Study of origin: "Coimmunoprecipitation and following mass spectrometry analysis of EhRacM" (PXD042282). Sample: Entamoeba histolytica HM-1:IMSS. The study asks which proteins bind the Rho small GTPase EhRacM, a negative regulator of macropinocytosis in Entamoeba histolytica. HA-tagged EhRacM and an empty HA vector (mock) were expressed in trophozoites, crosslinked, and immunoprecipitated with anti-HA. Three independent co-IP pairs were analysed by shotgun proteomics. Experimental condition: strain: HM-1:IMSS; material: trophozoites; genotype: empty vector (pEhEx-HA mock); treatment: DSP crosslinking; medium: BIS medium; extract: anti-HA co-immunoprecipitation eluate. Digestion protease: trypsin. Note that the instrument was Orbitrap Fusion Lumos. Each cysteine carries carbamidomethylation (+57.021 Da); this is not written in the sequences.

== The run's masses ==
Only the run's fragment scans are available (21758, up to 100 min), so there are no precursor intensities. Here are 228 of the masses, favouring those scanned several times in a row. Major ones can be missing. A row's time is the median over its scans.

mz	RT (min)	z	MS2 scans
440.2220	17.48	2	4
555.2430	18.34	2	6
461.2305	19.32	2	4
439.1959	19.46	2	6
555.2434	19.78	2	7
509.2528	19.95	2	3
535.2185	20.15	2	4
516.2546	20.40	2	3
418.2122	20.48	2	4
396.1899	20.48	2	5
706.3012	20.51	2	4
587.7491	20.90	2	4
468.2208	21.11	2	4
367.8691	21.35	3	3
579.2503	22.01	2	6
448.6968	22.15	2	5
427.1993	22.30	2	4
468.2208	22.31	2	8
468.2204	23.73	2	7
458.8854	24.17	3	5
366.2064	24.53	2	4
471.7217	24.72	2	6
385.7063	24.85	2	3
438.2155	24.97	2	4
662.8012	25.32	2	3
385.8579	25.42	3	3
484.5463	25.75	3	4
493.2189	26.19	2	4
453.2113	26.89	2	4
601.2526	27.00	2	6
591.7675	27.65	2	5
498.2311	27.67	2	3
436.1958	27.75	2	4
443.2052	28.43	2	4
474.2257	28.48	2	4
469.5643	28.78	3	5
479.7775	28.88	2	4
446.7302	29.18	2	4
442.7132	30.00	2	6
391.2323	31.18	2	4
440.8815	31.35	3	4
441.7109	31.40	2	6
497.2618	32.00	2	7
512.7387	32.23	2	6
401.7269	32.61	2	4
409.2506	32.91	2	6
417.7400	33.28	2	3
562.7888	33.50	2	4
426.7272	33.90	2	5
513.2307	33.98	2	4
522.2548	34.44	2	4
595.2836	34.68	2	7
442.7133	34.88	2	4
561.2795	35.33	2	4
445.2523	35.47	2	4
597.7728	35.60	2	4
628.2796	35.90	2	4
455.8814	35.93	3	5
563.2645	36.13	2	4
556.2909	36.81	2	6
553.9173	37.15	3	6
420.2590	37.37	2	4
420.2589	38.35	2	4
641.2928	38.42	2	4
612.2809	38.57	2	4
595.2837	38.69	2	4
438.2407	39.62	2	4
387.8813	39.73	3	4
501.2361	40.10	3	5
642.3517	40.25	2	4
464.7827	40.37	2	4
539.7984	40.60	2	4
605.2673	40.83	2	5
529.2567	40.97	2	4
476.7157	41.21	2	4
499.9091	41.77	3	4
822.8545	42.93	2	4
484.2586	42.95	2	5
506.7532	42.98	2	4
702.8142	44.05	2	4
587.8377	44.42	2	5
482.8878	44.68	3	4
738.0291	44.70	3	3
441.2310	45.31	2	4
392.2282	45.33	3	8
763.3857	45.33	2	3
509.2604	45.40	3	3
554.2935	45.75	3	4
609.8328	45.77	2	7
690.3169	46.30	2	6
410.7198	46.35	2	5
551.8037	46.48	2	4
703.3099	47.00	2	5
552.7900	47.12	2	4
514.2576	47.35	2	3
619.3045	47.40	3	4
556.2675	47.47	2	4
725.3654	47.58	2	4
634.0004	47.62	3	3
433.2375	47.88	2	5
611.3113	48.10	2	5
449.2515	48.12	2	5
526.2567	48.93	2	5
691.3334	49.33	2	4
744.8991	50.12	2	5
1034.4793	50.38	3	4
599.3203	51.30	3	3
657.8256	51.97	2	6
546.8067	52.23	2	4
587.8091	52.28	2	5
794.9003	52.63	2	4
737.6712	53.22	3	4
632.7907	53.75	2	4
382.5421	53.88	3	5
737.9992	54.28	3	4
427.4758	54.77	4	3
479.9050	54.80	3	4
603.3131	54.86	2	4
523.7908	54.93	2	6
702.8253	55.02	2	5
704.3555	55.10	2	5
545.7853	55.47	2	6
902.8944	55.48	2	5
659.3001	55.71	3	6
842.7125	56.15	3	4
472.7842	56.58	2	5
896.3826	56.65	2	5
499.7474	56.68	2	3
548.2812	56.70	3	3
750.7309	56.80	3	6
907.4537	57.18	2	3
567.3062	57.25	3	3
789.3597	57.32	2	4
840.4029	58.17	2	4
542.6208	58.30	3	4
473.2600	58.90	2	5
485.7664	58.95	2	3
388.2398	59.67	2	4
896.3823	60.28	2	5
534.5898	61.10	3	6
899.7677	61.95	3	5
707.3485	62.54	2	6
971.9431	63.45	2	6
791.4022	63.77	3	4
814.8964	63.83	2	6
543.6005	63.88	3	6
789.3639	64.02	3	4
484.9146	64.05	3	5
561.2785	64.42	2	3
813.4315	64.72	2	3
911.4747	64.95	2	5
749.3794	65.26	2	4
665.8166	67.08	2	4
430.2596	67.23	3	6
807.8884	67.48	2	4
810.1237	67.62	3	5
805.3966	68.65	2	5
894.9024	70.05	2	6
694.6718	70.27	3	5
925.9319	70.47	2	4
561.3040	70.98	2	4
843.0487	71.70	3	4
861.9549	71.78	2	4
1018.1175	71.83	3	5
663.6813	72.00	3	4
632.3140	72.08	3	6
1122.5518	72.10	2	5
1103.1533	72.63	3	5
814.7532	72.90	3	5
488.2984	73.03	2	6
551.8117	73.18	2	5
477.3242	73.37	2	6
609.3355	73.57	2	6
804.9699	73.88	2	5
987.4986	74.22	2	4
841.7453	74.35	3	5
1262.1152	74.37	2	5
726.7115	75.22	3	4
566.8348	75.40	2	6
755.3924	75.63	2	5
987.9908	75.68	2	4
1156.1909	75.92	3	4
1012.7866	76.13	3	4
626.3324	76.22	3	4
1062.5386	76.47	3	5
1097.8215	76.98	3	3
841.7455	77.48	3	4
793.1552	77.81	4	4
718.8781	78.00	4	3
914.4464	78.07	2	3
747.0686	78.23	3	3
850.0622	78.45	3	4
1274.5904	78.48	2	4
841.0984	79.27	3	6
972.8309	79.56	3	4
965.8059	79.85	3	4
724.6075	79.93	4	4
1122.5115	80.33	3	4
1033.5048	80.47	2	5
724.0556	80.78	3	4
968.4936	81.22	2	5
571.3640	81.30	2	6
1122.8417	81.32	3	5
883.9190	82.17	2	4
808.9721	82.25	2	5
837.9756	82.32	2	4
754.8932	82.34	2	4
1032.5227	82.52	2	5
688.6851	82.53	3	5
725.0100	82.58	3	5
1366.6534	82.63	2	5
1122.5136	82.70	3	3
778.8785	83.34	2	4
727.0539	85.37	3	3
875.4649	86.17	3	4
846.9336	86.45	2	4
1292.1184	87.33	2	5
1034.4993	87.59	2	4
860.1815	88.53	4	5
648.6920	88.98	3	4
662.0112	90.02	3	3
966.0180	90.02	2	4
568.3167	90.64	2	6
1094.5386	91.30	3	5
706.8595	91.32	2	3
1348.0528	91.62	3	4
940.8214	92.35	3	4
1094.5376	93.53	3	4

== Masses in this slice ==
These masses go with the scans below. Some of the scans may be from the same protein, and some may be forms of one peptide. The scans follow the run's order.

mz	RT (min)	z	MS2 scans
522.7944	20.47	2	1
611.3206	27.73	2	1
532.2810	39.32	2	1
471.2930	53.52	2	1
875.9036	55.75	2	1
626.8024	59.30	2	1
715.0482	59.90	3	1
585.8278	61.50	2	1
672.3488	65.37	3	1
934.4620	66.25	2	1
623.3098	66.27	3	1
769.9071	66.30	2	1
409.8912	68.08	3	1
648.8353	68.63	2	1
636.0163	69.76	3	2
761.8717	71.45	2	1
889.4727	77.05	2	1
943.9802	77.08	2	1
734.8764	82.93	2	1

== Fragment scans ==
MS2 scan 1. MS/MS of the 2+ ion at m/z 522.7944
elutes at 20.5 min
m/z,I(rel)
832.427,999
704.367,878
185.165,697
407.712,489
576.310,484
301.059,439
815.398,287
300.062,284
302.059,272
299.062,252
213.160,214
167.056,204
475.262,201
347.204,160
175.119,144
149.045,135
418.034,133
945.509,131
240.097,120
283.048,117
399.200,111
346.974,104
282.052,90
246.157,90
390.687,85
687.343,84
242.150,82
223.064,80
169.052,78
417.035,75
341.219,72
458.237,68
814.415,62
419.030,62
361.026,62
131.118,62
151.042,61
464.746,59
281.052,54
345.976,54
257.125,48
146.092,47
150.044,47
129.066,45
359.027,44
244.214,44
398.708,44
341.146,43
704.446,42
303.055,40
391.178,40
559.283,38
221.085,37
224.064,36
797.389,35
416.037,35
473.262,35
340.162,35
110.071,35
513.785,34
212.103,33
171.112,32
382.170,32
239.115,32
Marked peaks: y1 at 175.119 | y2 at 246.157 | y3 at 347.204 | y4 at 475.262 | y5 at 576.310 | y6 at 704.367 | y7 at 832.427 | y8 at 945.509 | y8 2+ at 473.262 | b2 at 213.160 | b3 at 341.219 | y4-NH3 at 458.237 | y5-NH3 at 559.283 | y6-NH3 at 687.343 | y7-H2O at 814.415 | y7-NH3 at 815.398 | y7-H2O 2+ at 407.712 | y8-NH3 2+ at 464.746 | a2 at 185.165 | p-H2O 2+ at 513.785 | internal-LQ at 242.150 | internal-QQ at 257.125
Shortlist:
1. VLQQTQTAR [0.99]

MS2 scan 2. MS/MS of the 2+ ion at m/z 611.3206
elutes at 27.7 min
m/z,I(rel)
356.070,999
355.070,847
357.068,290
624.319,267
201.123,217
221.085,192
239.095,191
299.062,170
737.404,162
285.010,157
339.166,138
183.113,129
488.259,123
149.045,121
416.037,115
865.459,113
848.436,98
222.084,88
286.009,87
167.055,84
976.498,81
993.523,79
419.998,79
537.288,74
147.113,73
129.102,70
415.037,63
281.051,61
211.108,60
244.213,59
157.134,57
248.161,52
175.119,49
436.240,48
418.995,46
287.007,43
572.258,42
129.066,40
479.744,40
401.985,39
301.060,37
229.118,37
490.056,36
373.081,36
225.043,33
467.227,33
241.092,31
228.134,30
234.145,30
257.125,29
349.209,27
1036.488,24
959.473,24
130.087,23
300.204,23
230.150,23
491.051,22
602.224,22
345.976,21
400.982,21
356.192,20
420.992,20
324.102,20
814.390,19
Marked peaks: y1 at 147.113 | y2 at 248.161 | y3 at 349.209 | y4 at 436.240 | y5 at 537.288 | y6 at 624.319 | y7 at 737.404 | y8 at 865.459 | y9 at 993.523 | b2 at 229.118 | y1-H2O at 129.102 | y1-NH3 at 130.087 | y2-H2O at 230.150 | y8-NH3 at 848.436 | y9-NH3 at 976.498 | y9-H2O 2+ at 488.259 | b2-H2O at 211.108 | b3-H2O at 339.166 | b4-H2O at 467.227 | a2 at 201.123 | internal-VQQ at 356.192
Shortlist:
1. EVQQLSTSTTK [0.99]

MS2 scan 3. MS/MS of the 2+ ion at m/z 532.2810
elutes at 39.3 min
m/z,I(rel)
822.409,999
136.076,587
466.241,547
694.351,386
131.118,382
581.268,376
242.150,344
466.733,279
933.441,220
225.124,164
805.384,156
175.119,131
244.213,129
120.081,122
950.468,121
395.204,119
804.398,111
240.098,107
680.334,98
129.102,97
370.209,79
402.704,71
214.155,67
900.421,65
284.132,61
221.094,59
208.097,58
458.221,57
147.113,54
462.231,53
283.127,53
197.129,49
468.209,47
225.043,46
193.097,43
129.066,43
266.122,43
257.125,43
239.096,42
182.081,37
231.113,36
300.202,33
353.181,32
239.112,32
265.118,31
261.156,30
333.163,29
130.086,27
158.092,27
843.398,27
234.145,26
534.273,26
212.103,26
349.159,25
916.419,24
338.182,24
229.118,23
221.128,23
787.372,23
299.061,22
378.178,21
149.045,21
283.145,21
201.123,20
Marked peaks: y1 at 175.119 | y2 at 338.182 | y3 at 395.204 | y4 at 466.241 | y5 at 581.268 | y6 at 694.351 | y7 at 822.409 | y8 at 950.468 | b2 at 242.150 | b3 at 370.209 | y1-NH3 at 158.092 | y3-NH3 at 378.178 | y7-H2O at 804.398 | y7-NH3 at 805.384 | y7-H2O 2+ at 402.704 | y8-NH3 at 933.441 | y8-H2O 2+ at 466.733 | b2-NH3 at 225.124 | b3-NH3 at 353.181 | a2 at 214.155 | internal-AG at 129.066 | internal-LD-CO at 201.123 | internal-LD at 229.118 | internal-QQ at 257.125 | Imm-Y at 136.076
Shortlist:
1. IQQLDAGYR [0.99]
Looks chimeric with: YGYFASNNK (2+, m/z 532.25): y1 at 147.113 | b2 at 221.094 | y2 at 261.156 | y4 at 462.231 | y6 at 680.334 | y7 at 843.398 | y8 at 900.421

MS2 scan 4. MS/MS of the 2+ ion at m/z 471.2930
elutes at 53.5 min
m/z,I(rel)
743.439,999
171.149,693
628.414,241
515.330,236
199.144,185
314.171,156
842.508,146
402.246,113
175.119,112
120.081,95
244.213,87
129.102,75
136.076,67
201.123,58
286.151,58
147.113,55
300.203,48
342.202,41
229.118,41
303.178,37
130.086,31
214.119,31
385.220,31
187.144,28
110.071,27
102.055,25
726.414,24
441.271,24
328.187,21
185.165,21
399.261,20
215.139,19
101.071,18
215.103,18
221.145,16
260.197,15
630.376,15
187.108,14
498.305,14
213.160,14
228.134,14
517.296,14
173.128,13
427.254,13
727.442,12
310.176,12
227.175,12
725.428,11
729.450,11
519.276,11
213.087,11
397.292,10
Marked peaks: y1 at 175.119 | y2 at 303.178 | y3 at 402.246 | y4 at 515.330 | y5 at 628.414 | y6 at 743.439 | y7 at 842.508 | b2 at 199.144 | b3 at 314.171 | b4 at 427.254 | y2-NH3 at 286.151 | y3-NH3 at 385.220 | y4-NH3 at 498.305 | y6-H2O at 725.428 | y6-NH3 at 726.414 | a2 at 171.149 | a4 at 399.261 | internal-LV-CO at 185.165 | internal-VD-CO at 187.108 | internal-DI-CO at 201.123 | internal-LV at 213.160 | internal-VD at 215.103 | internal-IL at 227.175 | internal-VQ at 228.134 | internal-DI at 229.118 | internal-VDI at 328.187 | internal-DIL at 342.202 | internal-VDIL at 441.271 | Imm-Q at 101.071
Shortlist:
1. VVDILVQR [0.99]

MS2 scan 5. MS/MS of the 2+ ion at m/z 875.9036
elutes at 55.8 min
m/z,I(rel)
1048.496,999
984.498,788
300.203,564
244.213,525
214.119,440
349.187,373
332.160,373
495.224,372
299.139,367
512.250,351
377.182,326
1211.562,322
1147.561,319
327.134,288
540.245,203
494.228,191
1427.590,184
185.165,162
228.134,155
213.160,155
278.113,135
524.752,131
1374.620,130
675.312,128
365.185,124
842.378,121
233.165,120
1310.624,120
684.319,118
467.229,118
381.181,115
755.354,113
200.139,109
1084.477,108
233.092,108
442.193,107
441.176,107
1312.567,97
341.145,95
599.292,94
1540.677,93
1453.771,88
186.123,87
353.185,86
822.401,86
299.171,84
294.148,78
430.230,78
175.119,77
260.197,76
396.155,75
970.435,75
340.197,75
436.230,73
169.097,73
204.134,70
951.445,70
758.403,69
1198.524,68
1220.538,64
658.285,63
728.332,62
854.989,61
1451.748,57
Marked peaks: y2 at 294.148 | y3 at 365.185 | y4 at 494.228 | y7 at 822.401 | y8 at 951.445 | y9 at 1048.496 | y9 2+ at 524.752 | y10 at 1211.562 | y11 at 1374.620 | b3 at 214.119 | b4 at 377.182 | b5 at 540.245 | y4-CH4SO at 430.230 | y7-CH4SO at 758.403 | y9-CH4SO at 984.498 | y10-CH4SO at 1147.561 | y11-CH4SO at 1310.624 | a3 at 186.123 | a4 at 349.187 | a5 at 512.250 | internal-PEN at 341.145 | internal-PENT at 442.193 | internal-PENTIE at 684.319
Shortlist:
1. GGVYYYPENTIEAM[Oxidation]K [0.99]

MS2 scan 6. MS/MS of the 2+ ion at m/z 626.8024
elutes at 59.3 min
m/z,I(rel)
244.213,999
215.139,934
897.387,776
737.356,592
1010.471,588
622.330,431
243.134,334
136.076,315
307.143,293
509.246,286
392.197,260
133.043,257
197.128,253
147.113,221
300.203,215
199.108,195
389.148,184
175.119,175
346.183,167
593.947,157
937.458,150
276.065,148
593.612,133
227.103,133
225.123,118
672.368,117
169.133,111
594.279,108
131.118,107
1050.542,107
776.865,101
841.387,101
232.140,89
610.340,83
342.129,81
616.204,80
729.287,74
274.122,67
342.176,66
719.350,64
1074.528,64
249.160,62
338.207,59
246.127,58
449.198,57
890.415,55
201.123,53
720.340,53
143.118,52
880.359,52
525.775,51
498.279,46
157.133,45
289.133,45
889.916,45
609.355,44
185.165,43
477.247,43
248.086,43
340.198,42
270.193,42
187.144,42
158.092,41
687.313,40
Marked peaks: y1 at 175.119 | y2 at 232.140 | y3 at 346.183 | y4 at 509.246 | y5 at 622.330 | y6 at 737.356 | y7 at 897.387 | y7 2+ at 449.198 | y8 at 1010.471 | b2 at 243.134 | y1-NH3 at 158.092 | y6-H2O at 719.350 | y7-NH3 at 880.359 | b2-H2O at 225.123 | b3-H2O at 338.207 | a2 at 215.139 | internal-LC-CO at 246.127 | internal-LC at 274.122 | internal-CD at 276.065 | internal-LCD at 389.148 | Imm-C(cam) at 133.043 | Imm-Y at 136.076
Shortlist:
1. EILCDLYNGR [0.99]

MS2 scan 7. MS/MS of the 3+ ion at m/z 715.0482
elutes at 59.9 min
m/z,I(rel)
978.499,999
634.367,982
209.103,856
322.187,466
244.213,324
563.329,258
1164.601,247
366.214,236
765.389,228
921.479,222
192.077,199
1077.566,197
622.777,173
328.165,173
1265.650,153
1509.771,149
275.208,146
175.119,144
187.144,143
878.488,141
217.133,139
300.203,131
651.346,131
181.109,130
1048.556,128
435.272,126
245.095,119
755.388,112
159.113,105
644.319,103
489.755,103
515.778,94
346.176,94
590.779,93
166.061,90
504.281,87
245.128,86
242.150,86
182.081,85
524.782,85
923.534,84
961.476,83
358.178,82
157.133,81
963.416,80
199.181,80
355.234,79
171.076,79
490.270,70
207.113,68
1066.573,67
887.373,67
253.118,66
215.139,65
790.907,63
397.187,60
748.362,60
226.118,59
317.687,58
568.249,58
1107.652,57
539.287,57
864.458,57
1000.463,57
Marked peaks: y2 at 275.208 | y4 at 504.281 | y5 at 651.346 | y6 at 765.389 | y7 at 864.458 | y8 at 921.479 | y9 at 978.499 | y9 2+ at 489.755 | y10 at 1077.566 | y10 2+ at 539.287 | y11 at 1164.601 | y12 at 1265.650 | y14 at 1509.771 | y14 2+ at 755.388 | y15 2+ at 790.907 | b2 at 209.103 | b3 at 322.187 | b4 at 435.272 | b5 at 563.329 | b6 at 634.367 | b6 2+ at 317.687 | b7 2+ at 366.214 | b8 at 878.488 | b9 2+ at 490.270 | b10 at 1066.573 | y6-NH3 at 748.362 | y9-NH3 at 961.476 | b10-H2O at 1048.556 | b10-H2O 2+ at 524.782 | a2 at 181.109 | internal-PF-CO at 217.133 | internal-IQ at 242.150 | internal-PF at 245.128 | internal-PFT-H2O at 328.165 | internal-PFT at 346.176 | internal-IIQ at 355.234
Shortlist:
1. AHIIQAPFTSVGGVNFNDKK [0.99]

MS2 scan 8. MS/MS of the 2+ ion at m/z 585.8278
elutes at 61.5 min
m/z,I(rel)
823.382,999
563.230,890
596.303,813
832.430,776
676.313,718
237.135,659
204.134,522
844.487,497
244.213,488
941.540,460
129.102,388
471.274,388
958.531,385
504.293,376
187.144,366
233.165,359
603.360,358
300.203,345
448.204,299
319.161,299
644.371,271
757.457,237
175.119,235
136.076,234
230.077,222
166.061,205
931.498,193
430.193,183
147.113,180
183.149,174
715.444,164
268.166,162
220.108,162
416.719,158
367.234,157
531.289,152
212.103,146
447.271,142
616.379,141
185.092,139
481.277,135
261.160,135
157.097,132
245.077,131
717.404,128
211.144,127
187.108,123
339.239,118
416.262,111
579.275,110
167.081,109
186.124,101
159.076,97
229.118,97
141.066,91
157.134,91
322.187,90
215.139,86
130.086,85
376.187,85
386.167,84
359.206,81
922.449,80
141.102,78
Marked peaks: y1 at 175.119 | y3 at 416.262 | y4 at 531.289 | y5 at 644.371 | y6 at 757.457 | y7 at 844.487 | y8 at 941.540 | y8 2+ at 471.274 | b2 at 159.076 | b2-H2O at 141.066 | b3-H2O at 212.103
Shortlist:
1. ASAPSLLDQIR [0.99]
Looks chimeric with: VHPLGVNDVFIDEDGK (3+, m/z 585.30): y1 at 147.113 | y2 at 204.134 | b2 at 237.135 | y3 at 319.161 | b4 at 447.271 | y4 at 448.204 | b5 at 504.293 | y5 at 563.230 | b6 at 603.360 | y6 at 676.313 | b7 at 717.404 | y7 at 823.382 | b8 at 832.430 | y8 at 922.449 | b9 at 931.498

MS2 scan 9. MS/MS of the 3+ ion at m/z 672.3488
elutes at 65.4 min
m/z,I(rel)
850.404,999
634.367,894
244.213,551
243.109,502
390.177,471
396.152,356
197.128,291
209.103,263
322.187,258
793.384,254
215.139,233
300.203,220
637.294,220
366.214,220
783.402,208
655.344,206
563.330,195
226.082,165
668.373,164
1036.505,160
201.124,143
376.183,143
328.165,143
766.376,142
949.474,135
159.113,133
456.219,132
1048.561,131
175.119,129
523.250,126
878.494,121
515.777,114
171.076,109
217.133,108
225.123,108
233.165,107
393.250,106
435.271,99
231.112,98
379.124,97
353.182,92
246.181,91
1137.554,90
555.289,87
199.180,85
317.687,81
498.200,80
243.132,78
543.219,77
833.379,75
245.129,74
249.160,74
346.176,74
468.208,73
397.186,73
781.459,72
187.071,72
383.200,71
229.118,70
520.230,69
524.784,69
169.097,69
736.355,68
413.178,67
Relative to scan 7, this peptide measures about 128.10 Da lighter. The peaks in common include that scan's b2, b3, b4, b5, b6, b6 2+, b7 2+ and b8. Moved by the same mass: scan 7's y4 to 376.183 (y3 here), y5 to 523.250 (y4 here), y6 to 637.294 (y5 here), y7 to 736.355 (y6 here), y8 to 793.384 (y7 here).
Marked peaks: y3 at 376.183 | y4 at 523.250 | y5 at 637.294 | y6 at 736.355 | y7 at 793.384 | y8 at 850.404 | y9 at 949.474 | y10 at 1036.505 | y11 at 1137.554 | b2 at 209.103 | b3 at 322.187 | b4 at 435.271 | b5 at 563.330 | b6 at 634.367 | b6 2+ at 317.687 | b7 2+ at 366.214 | b8 at 878.494 | y8-NH3 at 833.379 | b10-H2O at 1048.561 | b10-H2O 2+ at 524.784 | internal-AP at 169.097 | internal-PF-CO at 217.133 | internal-PF at 245.129 | internal-PFT-H2O at 328.165 | internal-PFT at 346.176
Shortlist:
1. AHIIQAPFTSVGGVNFNDK [0.99]

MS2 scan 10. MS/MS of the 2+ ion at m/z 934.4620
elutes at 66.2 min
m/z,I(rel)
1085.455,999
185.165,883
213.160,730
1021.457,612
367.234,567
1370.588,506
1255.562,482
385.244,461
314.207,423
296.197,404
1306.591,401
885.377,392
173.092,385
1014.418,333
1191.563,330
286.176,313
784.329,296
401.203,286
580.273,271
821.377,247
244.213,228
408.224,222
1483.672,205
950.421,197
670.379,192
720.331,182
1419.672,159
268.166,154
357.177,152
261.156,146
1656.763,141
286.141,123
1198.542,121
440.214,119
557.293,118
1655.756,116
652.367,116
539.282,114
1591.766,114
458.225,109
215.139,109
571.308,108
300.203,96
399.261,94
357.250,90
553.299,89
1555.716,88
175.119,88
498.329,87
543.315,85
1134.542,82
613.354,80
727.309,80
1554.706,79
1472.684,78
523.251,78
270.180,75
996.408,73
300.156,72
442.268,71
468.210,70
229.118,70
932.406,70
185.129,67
Marked peaks: y2 at 261.156 | y3 at 408.224 | y4 at 523.251 | y5 at 580.273 | y6 at 727.309 | y7 at 784.329 | y8 at 885.377 | y9 at 1014.418 | y10 at 1085.455 | y11 at 1198.542 | y12 at 1255.562 | y13 at 1370.588 | y14 at 1483.672 | y15 at 1554.706 | y16 at 1655.756 | b2 at 213.160 | b3 at 314.207 | b4 at 385.244 | b5 at 498.329 | b6 at 613.354 | b7 at 670.379 | y7-CH4SO at 720.331 | y8-CH4SO at 821.377 | y9-CH4SO at 950.421 | y9-H2O at 996.408 | y10-CH4SO at 1021.457 | y11-CH4SO at 1134.542 | y12-CH4SO at 1191.563 | y13-CH4SO at 1306.591 | y14-CH4SO at 1419.672 | y16-CH4SO at 1591.766 | b3-H2O at 296.197 | b4-H2O at 367.234 | b7-H2O at 652.367 | a2 at 185.165 | a4 at 357.250 | internal-TA at 173.092 | internal-AL at 185.129 | internal-IT at 215.139 | internal-LD at 229.118 | internal-ITA-H2O at 268.166 | internal-LDG at 286.141 | internal-ITA at 286.176 | internal-ALD at 300.156 | internal-ALDG at 357.177 | internal-ITAL at 399.261 | internal-TALD at 401.203 | y15 isotope at 1555.716 | y16 isotope at 1656.763
Shortlist:
1. VITALDGIAETGM[Oxidation]GDFNK [0.99]

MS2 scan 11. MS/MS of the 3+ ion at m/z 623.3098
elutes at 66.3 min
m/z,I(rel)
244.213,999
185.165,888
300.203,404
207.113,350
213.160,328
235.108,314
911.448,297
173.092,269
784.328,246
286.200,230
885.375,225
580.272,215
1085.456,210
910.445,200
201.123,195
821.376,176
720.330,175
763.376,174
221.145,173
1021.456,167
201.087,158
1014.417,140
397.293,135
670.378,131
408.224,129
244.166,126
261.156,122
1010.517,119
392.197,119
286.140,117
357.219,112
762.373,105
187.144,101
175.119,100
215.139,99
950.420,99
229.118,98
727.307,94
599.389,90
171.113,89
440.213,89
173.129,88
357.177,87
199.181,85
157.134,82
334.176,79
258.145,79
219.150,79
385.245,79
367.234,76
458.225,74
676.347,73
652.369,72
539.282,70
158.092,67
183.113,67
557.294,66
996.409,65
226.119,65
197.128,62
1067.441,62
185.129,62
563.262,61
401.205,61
The same neutral mass as scan 10, in a different charge state and at about the same time. Shared peaks include scan 10's y2, y3, y5, y6, y7, y8, y9 and y10.
Marked peaks: y2 at 261.156 | y3 at 408.224 | y5 at 580.272 | y6 at 727.307 | y7 at 784.328 | y8 at 885.375 | y9 at 1014.417 | y10 at 1085.456 | b2 at 213.160 | b4 at 385.245 | b7 at 670.378 | y7-CH4SO at 720.330 | y8-CH4SO at 821.376 | y9-CH4SO at 950.420 | y9-H2O at 996.409 | y10-CH4SO at 1021.456 | y10-H2O at 1067.441 | b4-H2O at 367.234 | b7-H2O at 652.369 | a2 at 185.165 | internal-LDG at 286.140 | internal-ALDG at 357.177 | internal-TALD at 401.205
Shortlist:
1. VITALDGIAETGM[Oxidation]GDFNK [0.99]

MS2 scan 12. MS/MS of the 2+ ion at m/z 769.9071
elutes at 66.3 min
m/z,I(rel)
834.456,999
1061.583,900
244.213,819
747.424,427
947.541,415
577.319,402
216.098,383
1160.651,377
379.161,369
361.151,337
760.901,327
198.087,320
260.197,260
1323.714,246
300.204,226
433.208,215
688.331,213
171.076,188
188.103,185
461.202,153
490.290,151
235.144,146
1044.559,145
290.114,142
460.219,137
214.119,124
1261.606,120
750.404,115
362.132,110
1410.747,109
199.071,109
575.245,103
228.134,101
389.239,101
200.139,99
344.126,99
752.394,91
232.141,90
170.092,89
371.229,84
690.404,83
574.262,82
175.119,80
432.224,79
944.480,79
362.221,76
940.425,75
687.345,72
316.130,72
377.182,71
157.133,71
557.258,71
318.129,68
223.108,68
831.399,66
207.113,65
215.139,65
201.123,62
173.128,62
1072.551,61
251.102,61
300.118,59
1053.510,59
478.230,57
Marked peaks: y2 at 260.197 | y3 at 389.239 | y4 at 490.290 | y5 at 577.319 | y6 at 690.404 | y7 at 747.424 | y8 at 834.456 | y9 at 947.541 | y10 at 1061.583 | y11 at 1160.651 | y12 at 1323.714 | y13 at 1410.747 | b2 at 216.098 | b3 at 379.161 | b4 at 478.230 | y3-H2O at 371.229 | y10-NH3 at 1044.559 | b2-H2O at 198.087 | b2-NH3 at 199.071 | b3-H2O at 361.151 | b3-NH3 at 362.132 | b4-H2O at 460.219 | b4-NH3 at 461.202 | b5-H2O at 574.262 | b5-NH3 at 575.245 | b6-H2O at 687.345 | b6-NH3 at 688.331 | b8-H2O at 831.399 | b9-H2O at 944.480 | b12-H2O at 1261.606 | a2 at 188.103 | p-H2O 2+ at 760.901 | internal-LS-CO at 173.128 | internal-NL-CO at 200.139 | internal-LS at 201.123 | internal-VN at 214.119 | internal-SY-CO at 223.108 | internal-NL at 228.134 | internal-SY at 251.102 | internal-STE-H2O at 300.118 | internal-STE at 318.129 | internal-YVN at 377.182
Shortlist:
1. QSYVNLSGISTELK [0.99]

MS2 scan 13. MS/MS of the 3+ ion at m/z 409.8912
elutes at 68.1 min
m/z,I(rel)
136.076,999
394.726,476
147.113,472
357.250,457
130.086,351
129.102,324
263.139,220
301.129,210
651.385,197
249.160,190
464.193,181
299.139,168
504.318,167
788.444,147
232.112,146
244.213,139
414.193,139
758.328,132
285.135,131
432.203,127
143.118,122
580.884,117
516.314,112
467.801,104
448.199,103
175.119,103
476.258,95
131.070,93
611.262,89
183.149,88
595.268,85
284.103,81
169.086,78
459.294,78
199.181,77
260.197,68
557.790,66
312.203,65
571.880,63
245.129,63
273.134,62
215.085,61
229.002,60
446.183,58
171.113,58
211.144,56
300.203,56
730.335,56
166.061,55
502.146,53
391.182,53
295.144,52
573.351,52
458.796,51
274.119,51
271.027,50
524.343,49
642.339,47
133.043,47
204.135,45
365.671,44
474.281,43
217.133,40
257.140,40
Marked peaks: y1 at 147.113 | y2 at 260.197 | y3 at 357.250 | y4 at 504.318 | y5 at 651.385 | y6 at 788.444 | y6 2+ at 394.726 | y7 2+ at 476.258 | y8 2+ at 557.790 | y1-H2O at 129.102 | y1-NH3 at 130.086 | a2 at 249.160 | internal-PL-CO at 183.149 | internal-PL at 211.144 | internal-FP-CO at 217.133 | internal-FP at 245.129 | internal-HF-CO at 257.140 | internal-YH-CO at 273.134 | internal-HF at 285.135 | internal-FF at 295.144 | internal-YH at 301.129 | internal-HFF at 432.203 | internal-YHF at 448.199 | internal-YYH at 464.193 | internal-YHFF at 595.268 | internal-YYHF at 611.262 | Imm-Y at 136.076
Shortlist:
1. LYYHFFPLK [0.99]

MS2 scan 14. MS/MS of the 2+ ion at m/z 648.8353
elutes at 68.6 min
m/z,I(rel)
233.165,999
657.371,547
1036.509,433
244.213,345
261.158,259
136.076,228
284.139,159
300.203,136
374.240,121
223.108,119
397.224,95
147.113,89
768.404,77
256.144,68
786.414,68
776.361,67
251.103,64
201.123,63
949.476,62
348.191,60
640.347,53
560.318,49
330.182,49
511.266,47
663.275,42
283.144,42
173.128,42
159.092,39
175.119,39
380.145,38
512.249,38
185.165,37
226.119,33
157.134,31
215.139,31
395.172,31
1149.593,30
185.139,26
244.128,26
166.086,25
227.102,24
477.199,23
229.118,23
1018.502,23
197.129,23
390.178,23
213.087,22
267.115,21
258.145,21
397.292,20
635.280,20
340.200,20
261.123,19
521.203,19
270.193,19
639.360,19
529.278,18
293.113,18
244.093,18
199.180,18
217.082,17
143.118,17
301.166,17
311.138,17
Marked peaks: y1 at 147.113 | y3 at 374.240 | y4 at 560.318 | y5 at 657.371 | y6 at 786.414 | y7 at 949.476 | y9 at 1149.593 | b2 at 261.158 | b3 at 348.191 | b8 at 1036.509 | y2-NH3 at 244.128 | y5-NH3 at 640.347 | y6-H2O at 768.404 | b3-H2O at 330.182 | b8-H2O at 1018.502 | a2 at 233.165 | internal-IS-CO at 173.128 | internal-IS at 201.123 | internal-SY-CO at 223.108 | internal-EP at 227.102 | internal-SY at 251.103 | internal-PW-CO at 256.144 | internal-PW at 284.139 | internal-YE at 293.113 | internal-SYE at 380.145 | internal-PWL at 397.224 | internal-SYEP at 477.199 | internal-PWLN at 511.266 | Imm-Y at 136.076 | Imm-W at 159.092
Shortlist:
1. FISYEPWLNK [0.99]

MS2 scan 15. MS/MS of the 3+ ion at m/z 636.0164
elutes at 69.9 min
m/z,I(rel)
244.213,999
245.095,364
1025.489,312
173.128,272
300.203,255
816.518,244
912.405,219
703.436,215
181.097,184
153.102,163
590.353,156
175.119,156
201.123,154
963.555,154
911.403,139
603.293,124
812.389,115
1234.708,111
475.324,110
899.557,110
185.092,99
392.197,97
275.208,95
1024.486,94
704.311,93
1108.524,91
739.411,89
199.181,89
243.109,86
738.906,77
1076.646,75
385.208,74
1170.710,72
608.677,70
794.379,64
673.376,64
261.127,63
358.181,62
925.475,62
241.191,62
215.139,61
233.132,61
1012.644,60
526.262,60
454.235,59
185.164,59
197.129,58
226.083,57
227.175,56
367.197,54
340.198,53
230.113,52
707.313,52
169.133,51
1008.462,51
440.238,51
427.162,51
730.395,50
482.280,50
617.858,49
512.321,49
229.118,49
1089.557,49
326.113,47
Marked peaks: y2 at 275.208 | y4 at 475.324 | y5 at 590.353 | y6 at 703.436 | y7 at 816.518 | y8 at 963.555 | y8 2+ at 482.280 | y9 at 1076.646 | y11 at 1234.708 | y11 2+ at 617.858 | y13 2+ at 738.906 | b2 at 230.113 | y8-CH4SO at 899.557 | y9-CH4SO at 1012.644 | y11-CH4SO at 1170.710 | y12-NH3 2+ at 673.376 | y13-NH3 2+ at 730.395 | b5-H2O at 526.262 | b8-H2O at 812.389 | b9-H2O at 925.475 | y13 2+ isotope at 739.411
Shortlist:
1. QTSINQGTLM[Oxidation]LLDSLKK [0.99]

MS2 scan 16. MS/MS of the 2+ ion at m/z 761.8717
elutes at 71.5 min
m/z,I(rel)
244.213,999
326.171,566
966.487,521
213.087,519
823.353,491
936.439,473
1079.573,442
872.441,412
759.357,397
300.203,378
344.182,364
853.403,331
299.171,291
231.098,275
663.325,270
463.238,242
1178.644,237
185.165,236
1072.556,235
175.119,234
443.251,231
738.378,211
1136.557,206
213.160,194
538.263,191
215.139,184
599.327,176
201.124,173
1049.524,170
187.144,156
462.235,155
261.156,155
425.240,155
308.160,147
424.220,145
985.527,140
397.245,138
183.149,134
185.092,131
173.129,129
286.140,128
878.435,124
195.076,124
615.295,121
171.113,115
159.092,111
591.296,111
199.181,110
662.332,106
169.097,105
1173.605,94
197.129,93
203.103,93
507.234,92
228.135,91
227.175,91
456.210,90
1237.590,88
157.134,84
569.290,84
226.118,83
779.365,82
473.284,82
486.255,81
Marked peaks: y1 at 175.119 | y4 at 507.234 | y6 at 663.325 | y7 at 823.353 | y8 at 936.439 | y9 at 1049.524 | y10 at 1136.557 | b3 at 286.140 | y6-CH4SO at 599.327 | y7-CH4SO at 759.357 | y8-CH4SO at 872.441 | y9-CH4SO at 985.527 | y10-CH4SO at 1072.556 | y11-CH4SO at 1173.605 | b5-H2O at 456.210 | b6-H2O at 569.290
Shortlist:
1. GDLTSLLCGVM[Oxidation]ANR [0.99]
Looks chimeric with: ETIVILDSLNYNK (2+, m/z 761.41): b2 at 231.098 | y2 at 261.156 | b3 at 344.182 | y3 at 424.220 | b4 at 443.251 | y4 at 538.263 | y6 at 738.378 | y7 at 853.403 | y8 at 966.487 | y9 at 1079.573 | y10 at 1178.644

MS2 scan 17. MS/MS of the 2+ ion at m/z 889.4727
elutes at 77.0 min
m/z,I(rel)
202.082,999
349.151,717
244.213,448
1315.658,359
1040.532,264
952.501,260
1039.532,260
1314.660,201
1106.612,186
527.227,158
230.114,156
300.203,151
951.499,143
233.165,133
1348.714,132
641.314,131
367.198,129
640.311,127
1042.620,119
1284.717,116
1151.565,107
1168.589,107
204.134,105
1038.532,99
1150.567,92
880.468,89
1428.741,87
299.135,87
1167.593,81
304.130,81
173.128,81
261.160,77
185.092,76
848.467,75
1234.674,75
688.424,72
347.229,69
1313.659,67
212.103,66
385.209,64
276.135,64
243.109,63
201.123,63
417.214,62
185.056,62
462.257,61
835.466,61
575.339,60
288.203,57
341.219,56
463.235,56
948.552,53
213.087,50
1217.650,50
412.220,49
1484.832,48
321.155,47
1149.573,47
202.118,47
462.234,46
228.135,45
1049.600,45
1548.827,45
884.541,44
Against scan 15, this peptide measures about 128.10 Da lighter. Recurring here: that scan's b2. Moved by the same mass: scan 15's y4 to 347.229 (y3 here), y5 to 462.257 (y4 here), y6 to 575.339 (y5 here), y7 to 688.424 (y6 here), y8 to 835.466 (y7 here).
Marked peaks: y3 at 347.229 | y4 at 462.257 | y5 at 575.339 | y6 at 688.424 | y7 at 835.466 | y8 at 948.552 | y9 at 1049.600 | y10 at 1106.612 | y11 at 1234.674 | y12 at 1348.714 | y14 at 1548.827 | b2 at 230.114 | y8-CH4SO at 884.541 | y10-CH4SO at 1042.620 | y11-NH3 at 1217.650 | y12-CH4SO at 1284.717 | y14-CH4SO at 1484.832 | b2-H2O at 212.103 | b2-NH3 at 213.087 | b3-H2O at 299.135 | b4-H2O at 412.220 | a2 at 202.118 | p-H2O 2+ at 880.468
Shortlist:
1. QTSINQGTLM[Oxidation]LLDSLK [0.99]

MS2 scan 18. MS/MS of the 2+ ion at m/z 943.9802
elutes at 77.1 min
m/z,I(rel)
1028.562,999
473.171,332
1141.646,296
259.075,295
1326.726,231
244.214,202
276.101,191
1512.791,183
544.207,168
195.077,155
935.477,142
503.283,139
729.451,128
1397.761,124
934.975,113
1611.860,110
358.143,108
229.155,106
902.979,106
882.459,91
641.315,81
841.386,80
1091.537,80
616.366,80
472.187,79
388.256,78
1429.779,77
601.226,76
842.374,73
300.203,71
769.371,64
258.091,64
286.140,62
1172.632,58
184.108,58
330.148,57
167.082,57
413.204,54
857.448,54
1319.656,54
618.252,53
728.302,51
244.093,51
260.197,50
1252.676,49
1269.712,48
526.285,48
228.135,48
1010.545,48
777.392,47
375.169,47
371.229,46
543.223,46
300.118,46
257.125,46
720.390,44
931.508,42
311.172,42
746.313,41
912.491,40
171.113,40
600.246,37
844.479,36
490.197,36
Marked peaks: y2 at 260.197 | y3 at 388.256 | y4 at 503.283 | y5 at 616.366 | y6 at 729.451 | y7 at 844.479 | y8 at 931.508 | y9 at 1028.562 | y10 at 1141.646 | y11 at 1269.712 | y12 at 1326.726 | y13 at 1397.761 | y14 at 1512.791 | y15 at 1611.860 | b2 at 276.101 | b3 at 375.169 | b4 at 490.197 | b6 at 618.252 | b7 at 746.313 | y3-NH3 at 371.229 | y9-H2O at 1010.545 | y11-NH3 at 1252.676 | b2-H2O at 258.091 | b2-NH3 at 259.075 | b3-CH4SO at 311.172 | b3-NH3 at 358.143 | b4-H2O at 472.187 | b4-NH3 at 473.171 | b5-H2O at 543.223 | b5-NH3 at 544.207 | b6-H2O at 600.246 | b6-NH3 at 601.226 | b7-H2O at 728.302 | b8-H2O at 841.386 | b8-NH3 at 842.374 | p-H2O 2+ at 934.975 | internal-DQ at 244.093 | internal-AGQ at 257.125 | internal-VDA at 286.140 | internal-PSD at 300.118 | internal-LPSD at 413.204 | internal-PSDLL at 526.285 | internal-PSDLLD at 641.315 | p-H2O 2+ isotope at 935.477
Shortlist:
1. QM[Oxidation]VDAGQLPSDLLDQLK [0.99]

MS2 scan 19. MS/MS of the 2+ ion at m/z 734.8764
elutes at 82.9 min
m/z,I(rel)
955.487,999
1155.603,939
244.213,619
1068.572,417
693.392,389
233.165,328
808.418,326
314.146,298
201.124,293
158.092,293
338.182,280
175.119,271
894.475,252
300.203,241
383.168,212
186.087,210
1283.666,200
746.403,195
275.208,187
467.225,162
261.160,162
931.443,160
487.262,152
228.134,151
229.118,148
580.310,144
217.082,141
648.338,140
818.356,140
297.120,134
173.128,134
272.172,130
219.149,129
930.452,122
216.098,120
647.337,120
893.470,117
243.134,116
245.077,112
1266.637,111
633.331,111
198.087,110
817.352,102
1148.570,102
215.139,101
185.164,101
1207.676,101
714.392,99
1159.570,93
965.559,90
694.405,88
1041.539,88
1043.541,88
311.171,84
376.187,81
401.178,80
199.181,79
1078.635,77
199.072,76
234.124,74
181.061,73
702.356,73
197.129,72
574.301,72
Marked peaks: y1 at 175.119 | y2 at 338.182 | y3 at 467.225 | y4 at 580.310 | y5 at 693.392 | y6 at 808.418 | y7 at 955.487 | y8 at 1068.572 | y9 at 1155.603 | y10 at 1283.666 | b2 at 186.087 | b3 at 314.146 | b4 at 401.178 | y10-NH3 at 1266.637 | y10-H2O 2+ at 633.331 | b3-NH3 at 297.120 | b4-H2O at 383.168 | a2 at 158.092 | internal-SI-CO at 173.128 | internal-QS-H2O at 198.087 | internal-SI at 201.124 | internal-IE-CO at 215.139 | internal-QS at 216.098 | internal-DL at 229.118 | internal-IF-CO at 233.165 | internal-IE at 243.134 | internal-IF at 261.160 | internal-IFD at 376.187
Shortlist:
1. NAQSIFDLIEYR [0.99]

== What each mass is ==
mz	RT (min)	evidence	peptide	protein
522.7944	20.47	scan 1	VLQQTQTAR	Uncharacterized protein (C4M2U9)
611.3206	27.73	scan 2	EVQQLSTSTTK	Uncharacterized protein (C4M2U9)
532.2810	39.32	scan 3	IQQLDAGYR	Glycerophosphoryl diester phosphodiesterase, putative (C4M8W3)
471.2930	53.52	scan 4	VVDILVQR	Glycerophosphoryl diester phosphodiesterase, putative (C4M8W3)
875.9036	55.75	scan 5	GGVYYYPENTIEAM[Oxidation]K	Glycerophosphoryl diester phosphodiesterase, putative (C4M8W3)
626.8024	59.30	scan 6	EILCDLYNGR	Uncharacterized protein (C4M2U9)
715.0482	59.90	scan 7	AHIIQAPFTSVGGVNFNDKK	Glycerophosphoryl diester phosphodiesterase, putative (C4M8W3)
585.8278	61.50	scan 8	ASAPSLLDQIR	Uncharacterized protein (C4M2U9)
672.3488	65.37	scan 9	AHIIQAPFTSVGGVNFNDK	Glycerophosphoryl diester phosphodiesterase, putative (C4M8W3)
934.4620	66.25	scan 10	VITALDGIAETGM[Oxidation]GDFNK	Uncharacterized protein (C4M2U9)
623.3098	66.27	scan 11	VITALDGIAETGM[Oxidation]GDFNK	Uncharacterized protein (C4M2U9)
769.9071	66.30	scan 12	QSYVNLSGISTELK	Uncharacterized protein (C4M2U9)
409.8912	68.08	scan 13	LYYHFFPLK	Glycerophosphoryl diester phosphodiesterase, putative (C4M8W3)
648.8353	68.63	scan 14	FISYEPWLNK	Uncharacterized protein (C4M2U9)
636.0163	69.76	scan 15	QTSINQGTLM[Oxidation]LLDSLKK	Uncharacterized protein (C4M2U9)
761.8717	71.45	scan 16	GDLTSLLCGVM[Oxidation]ANR	Uncharacterized protein (C4M2U9)
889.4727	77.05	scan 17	QTSINQGTLM[Oxidation]LLDSLK	Uncharacterized protein (C4M2U9)
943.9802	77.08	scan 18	QM[Oxidation]VDAGQLPSDLLDQLK	Uncharacterized protein (C4M2U9)
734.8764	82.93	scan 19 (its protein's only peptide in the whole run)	NAQSIFDLIEYR	Sel1 repeat protein (C4LYY4) (rests on one peptide)

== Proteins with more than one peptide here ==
- Scans 1, 2, 6, 8, 10, 11, 12, 14, 15, 16, 17 and 18: 11 peptides of Uncharacterized protein (EHI_188820, C4M2U9). These scans cover residues 61-78, 85-111, 119-129, 209-218, 239-252, 280-296, 305-313, 470-480 and 506-519 of its 540 residues.
- Scans 3, 4, 5, 7, 9 and 13: 6 peptides of Glycerophosphoryl diester phosphodiesterase, putative (EHI_113970, C4M8W3). These scans cover residues 49-63, 112-120, 165-172 and 227-255 of its 380 residues.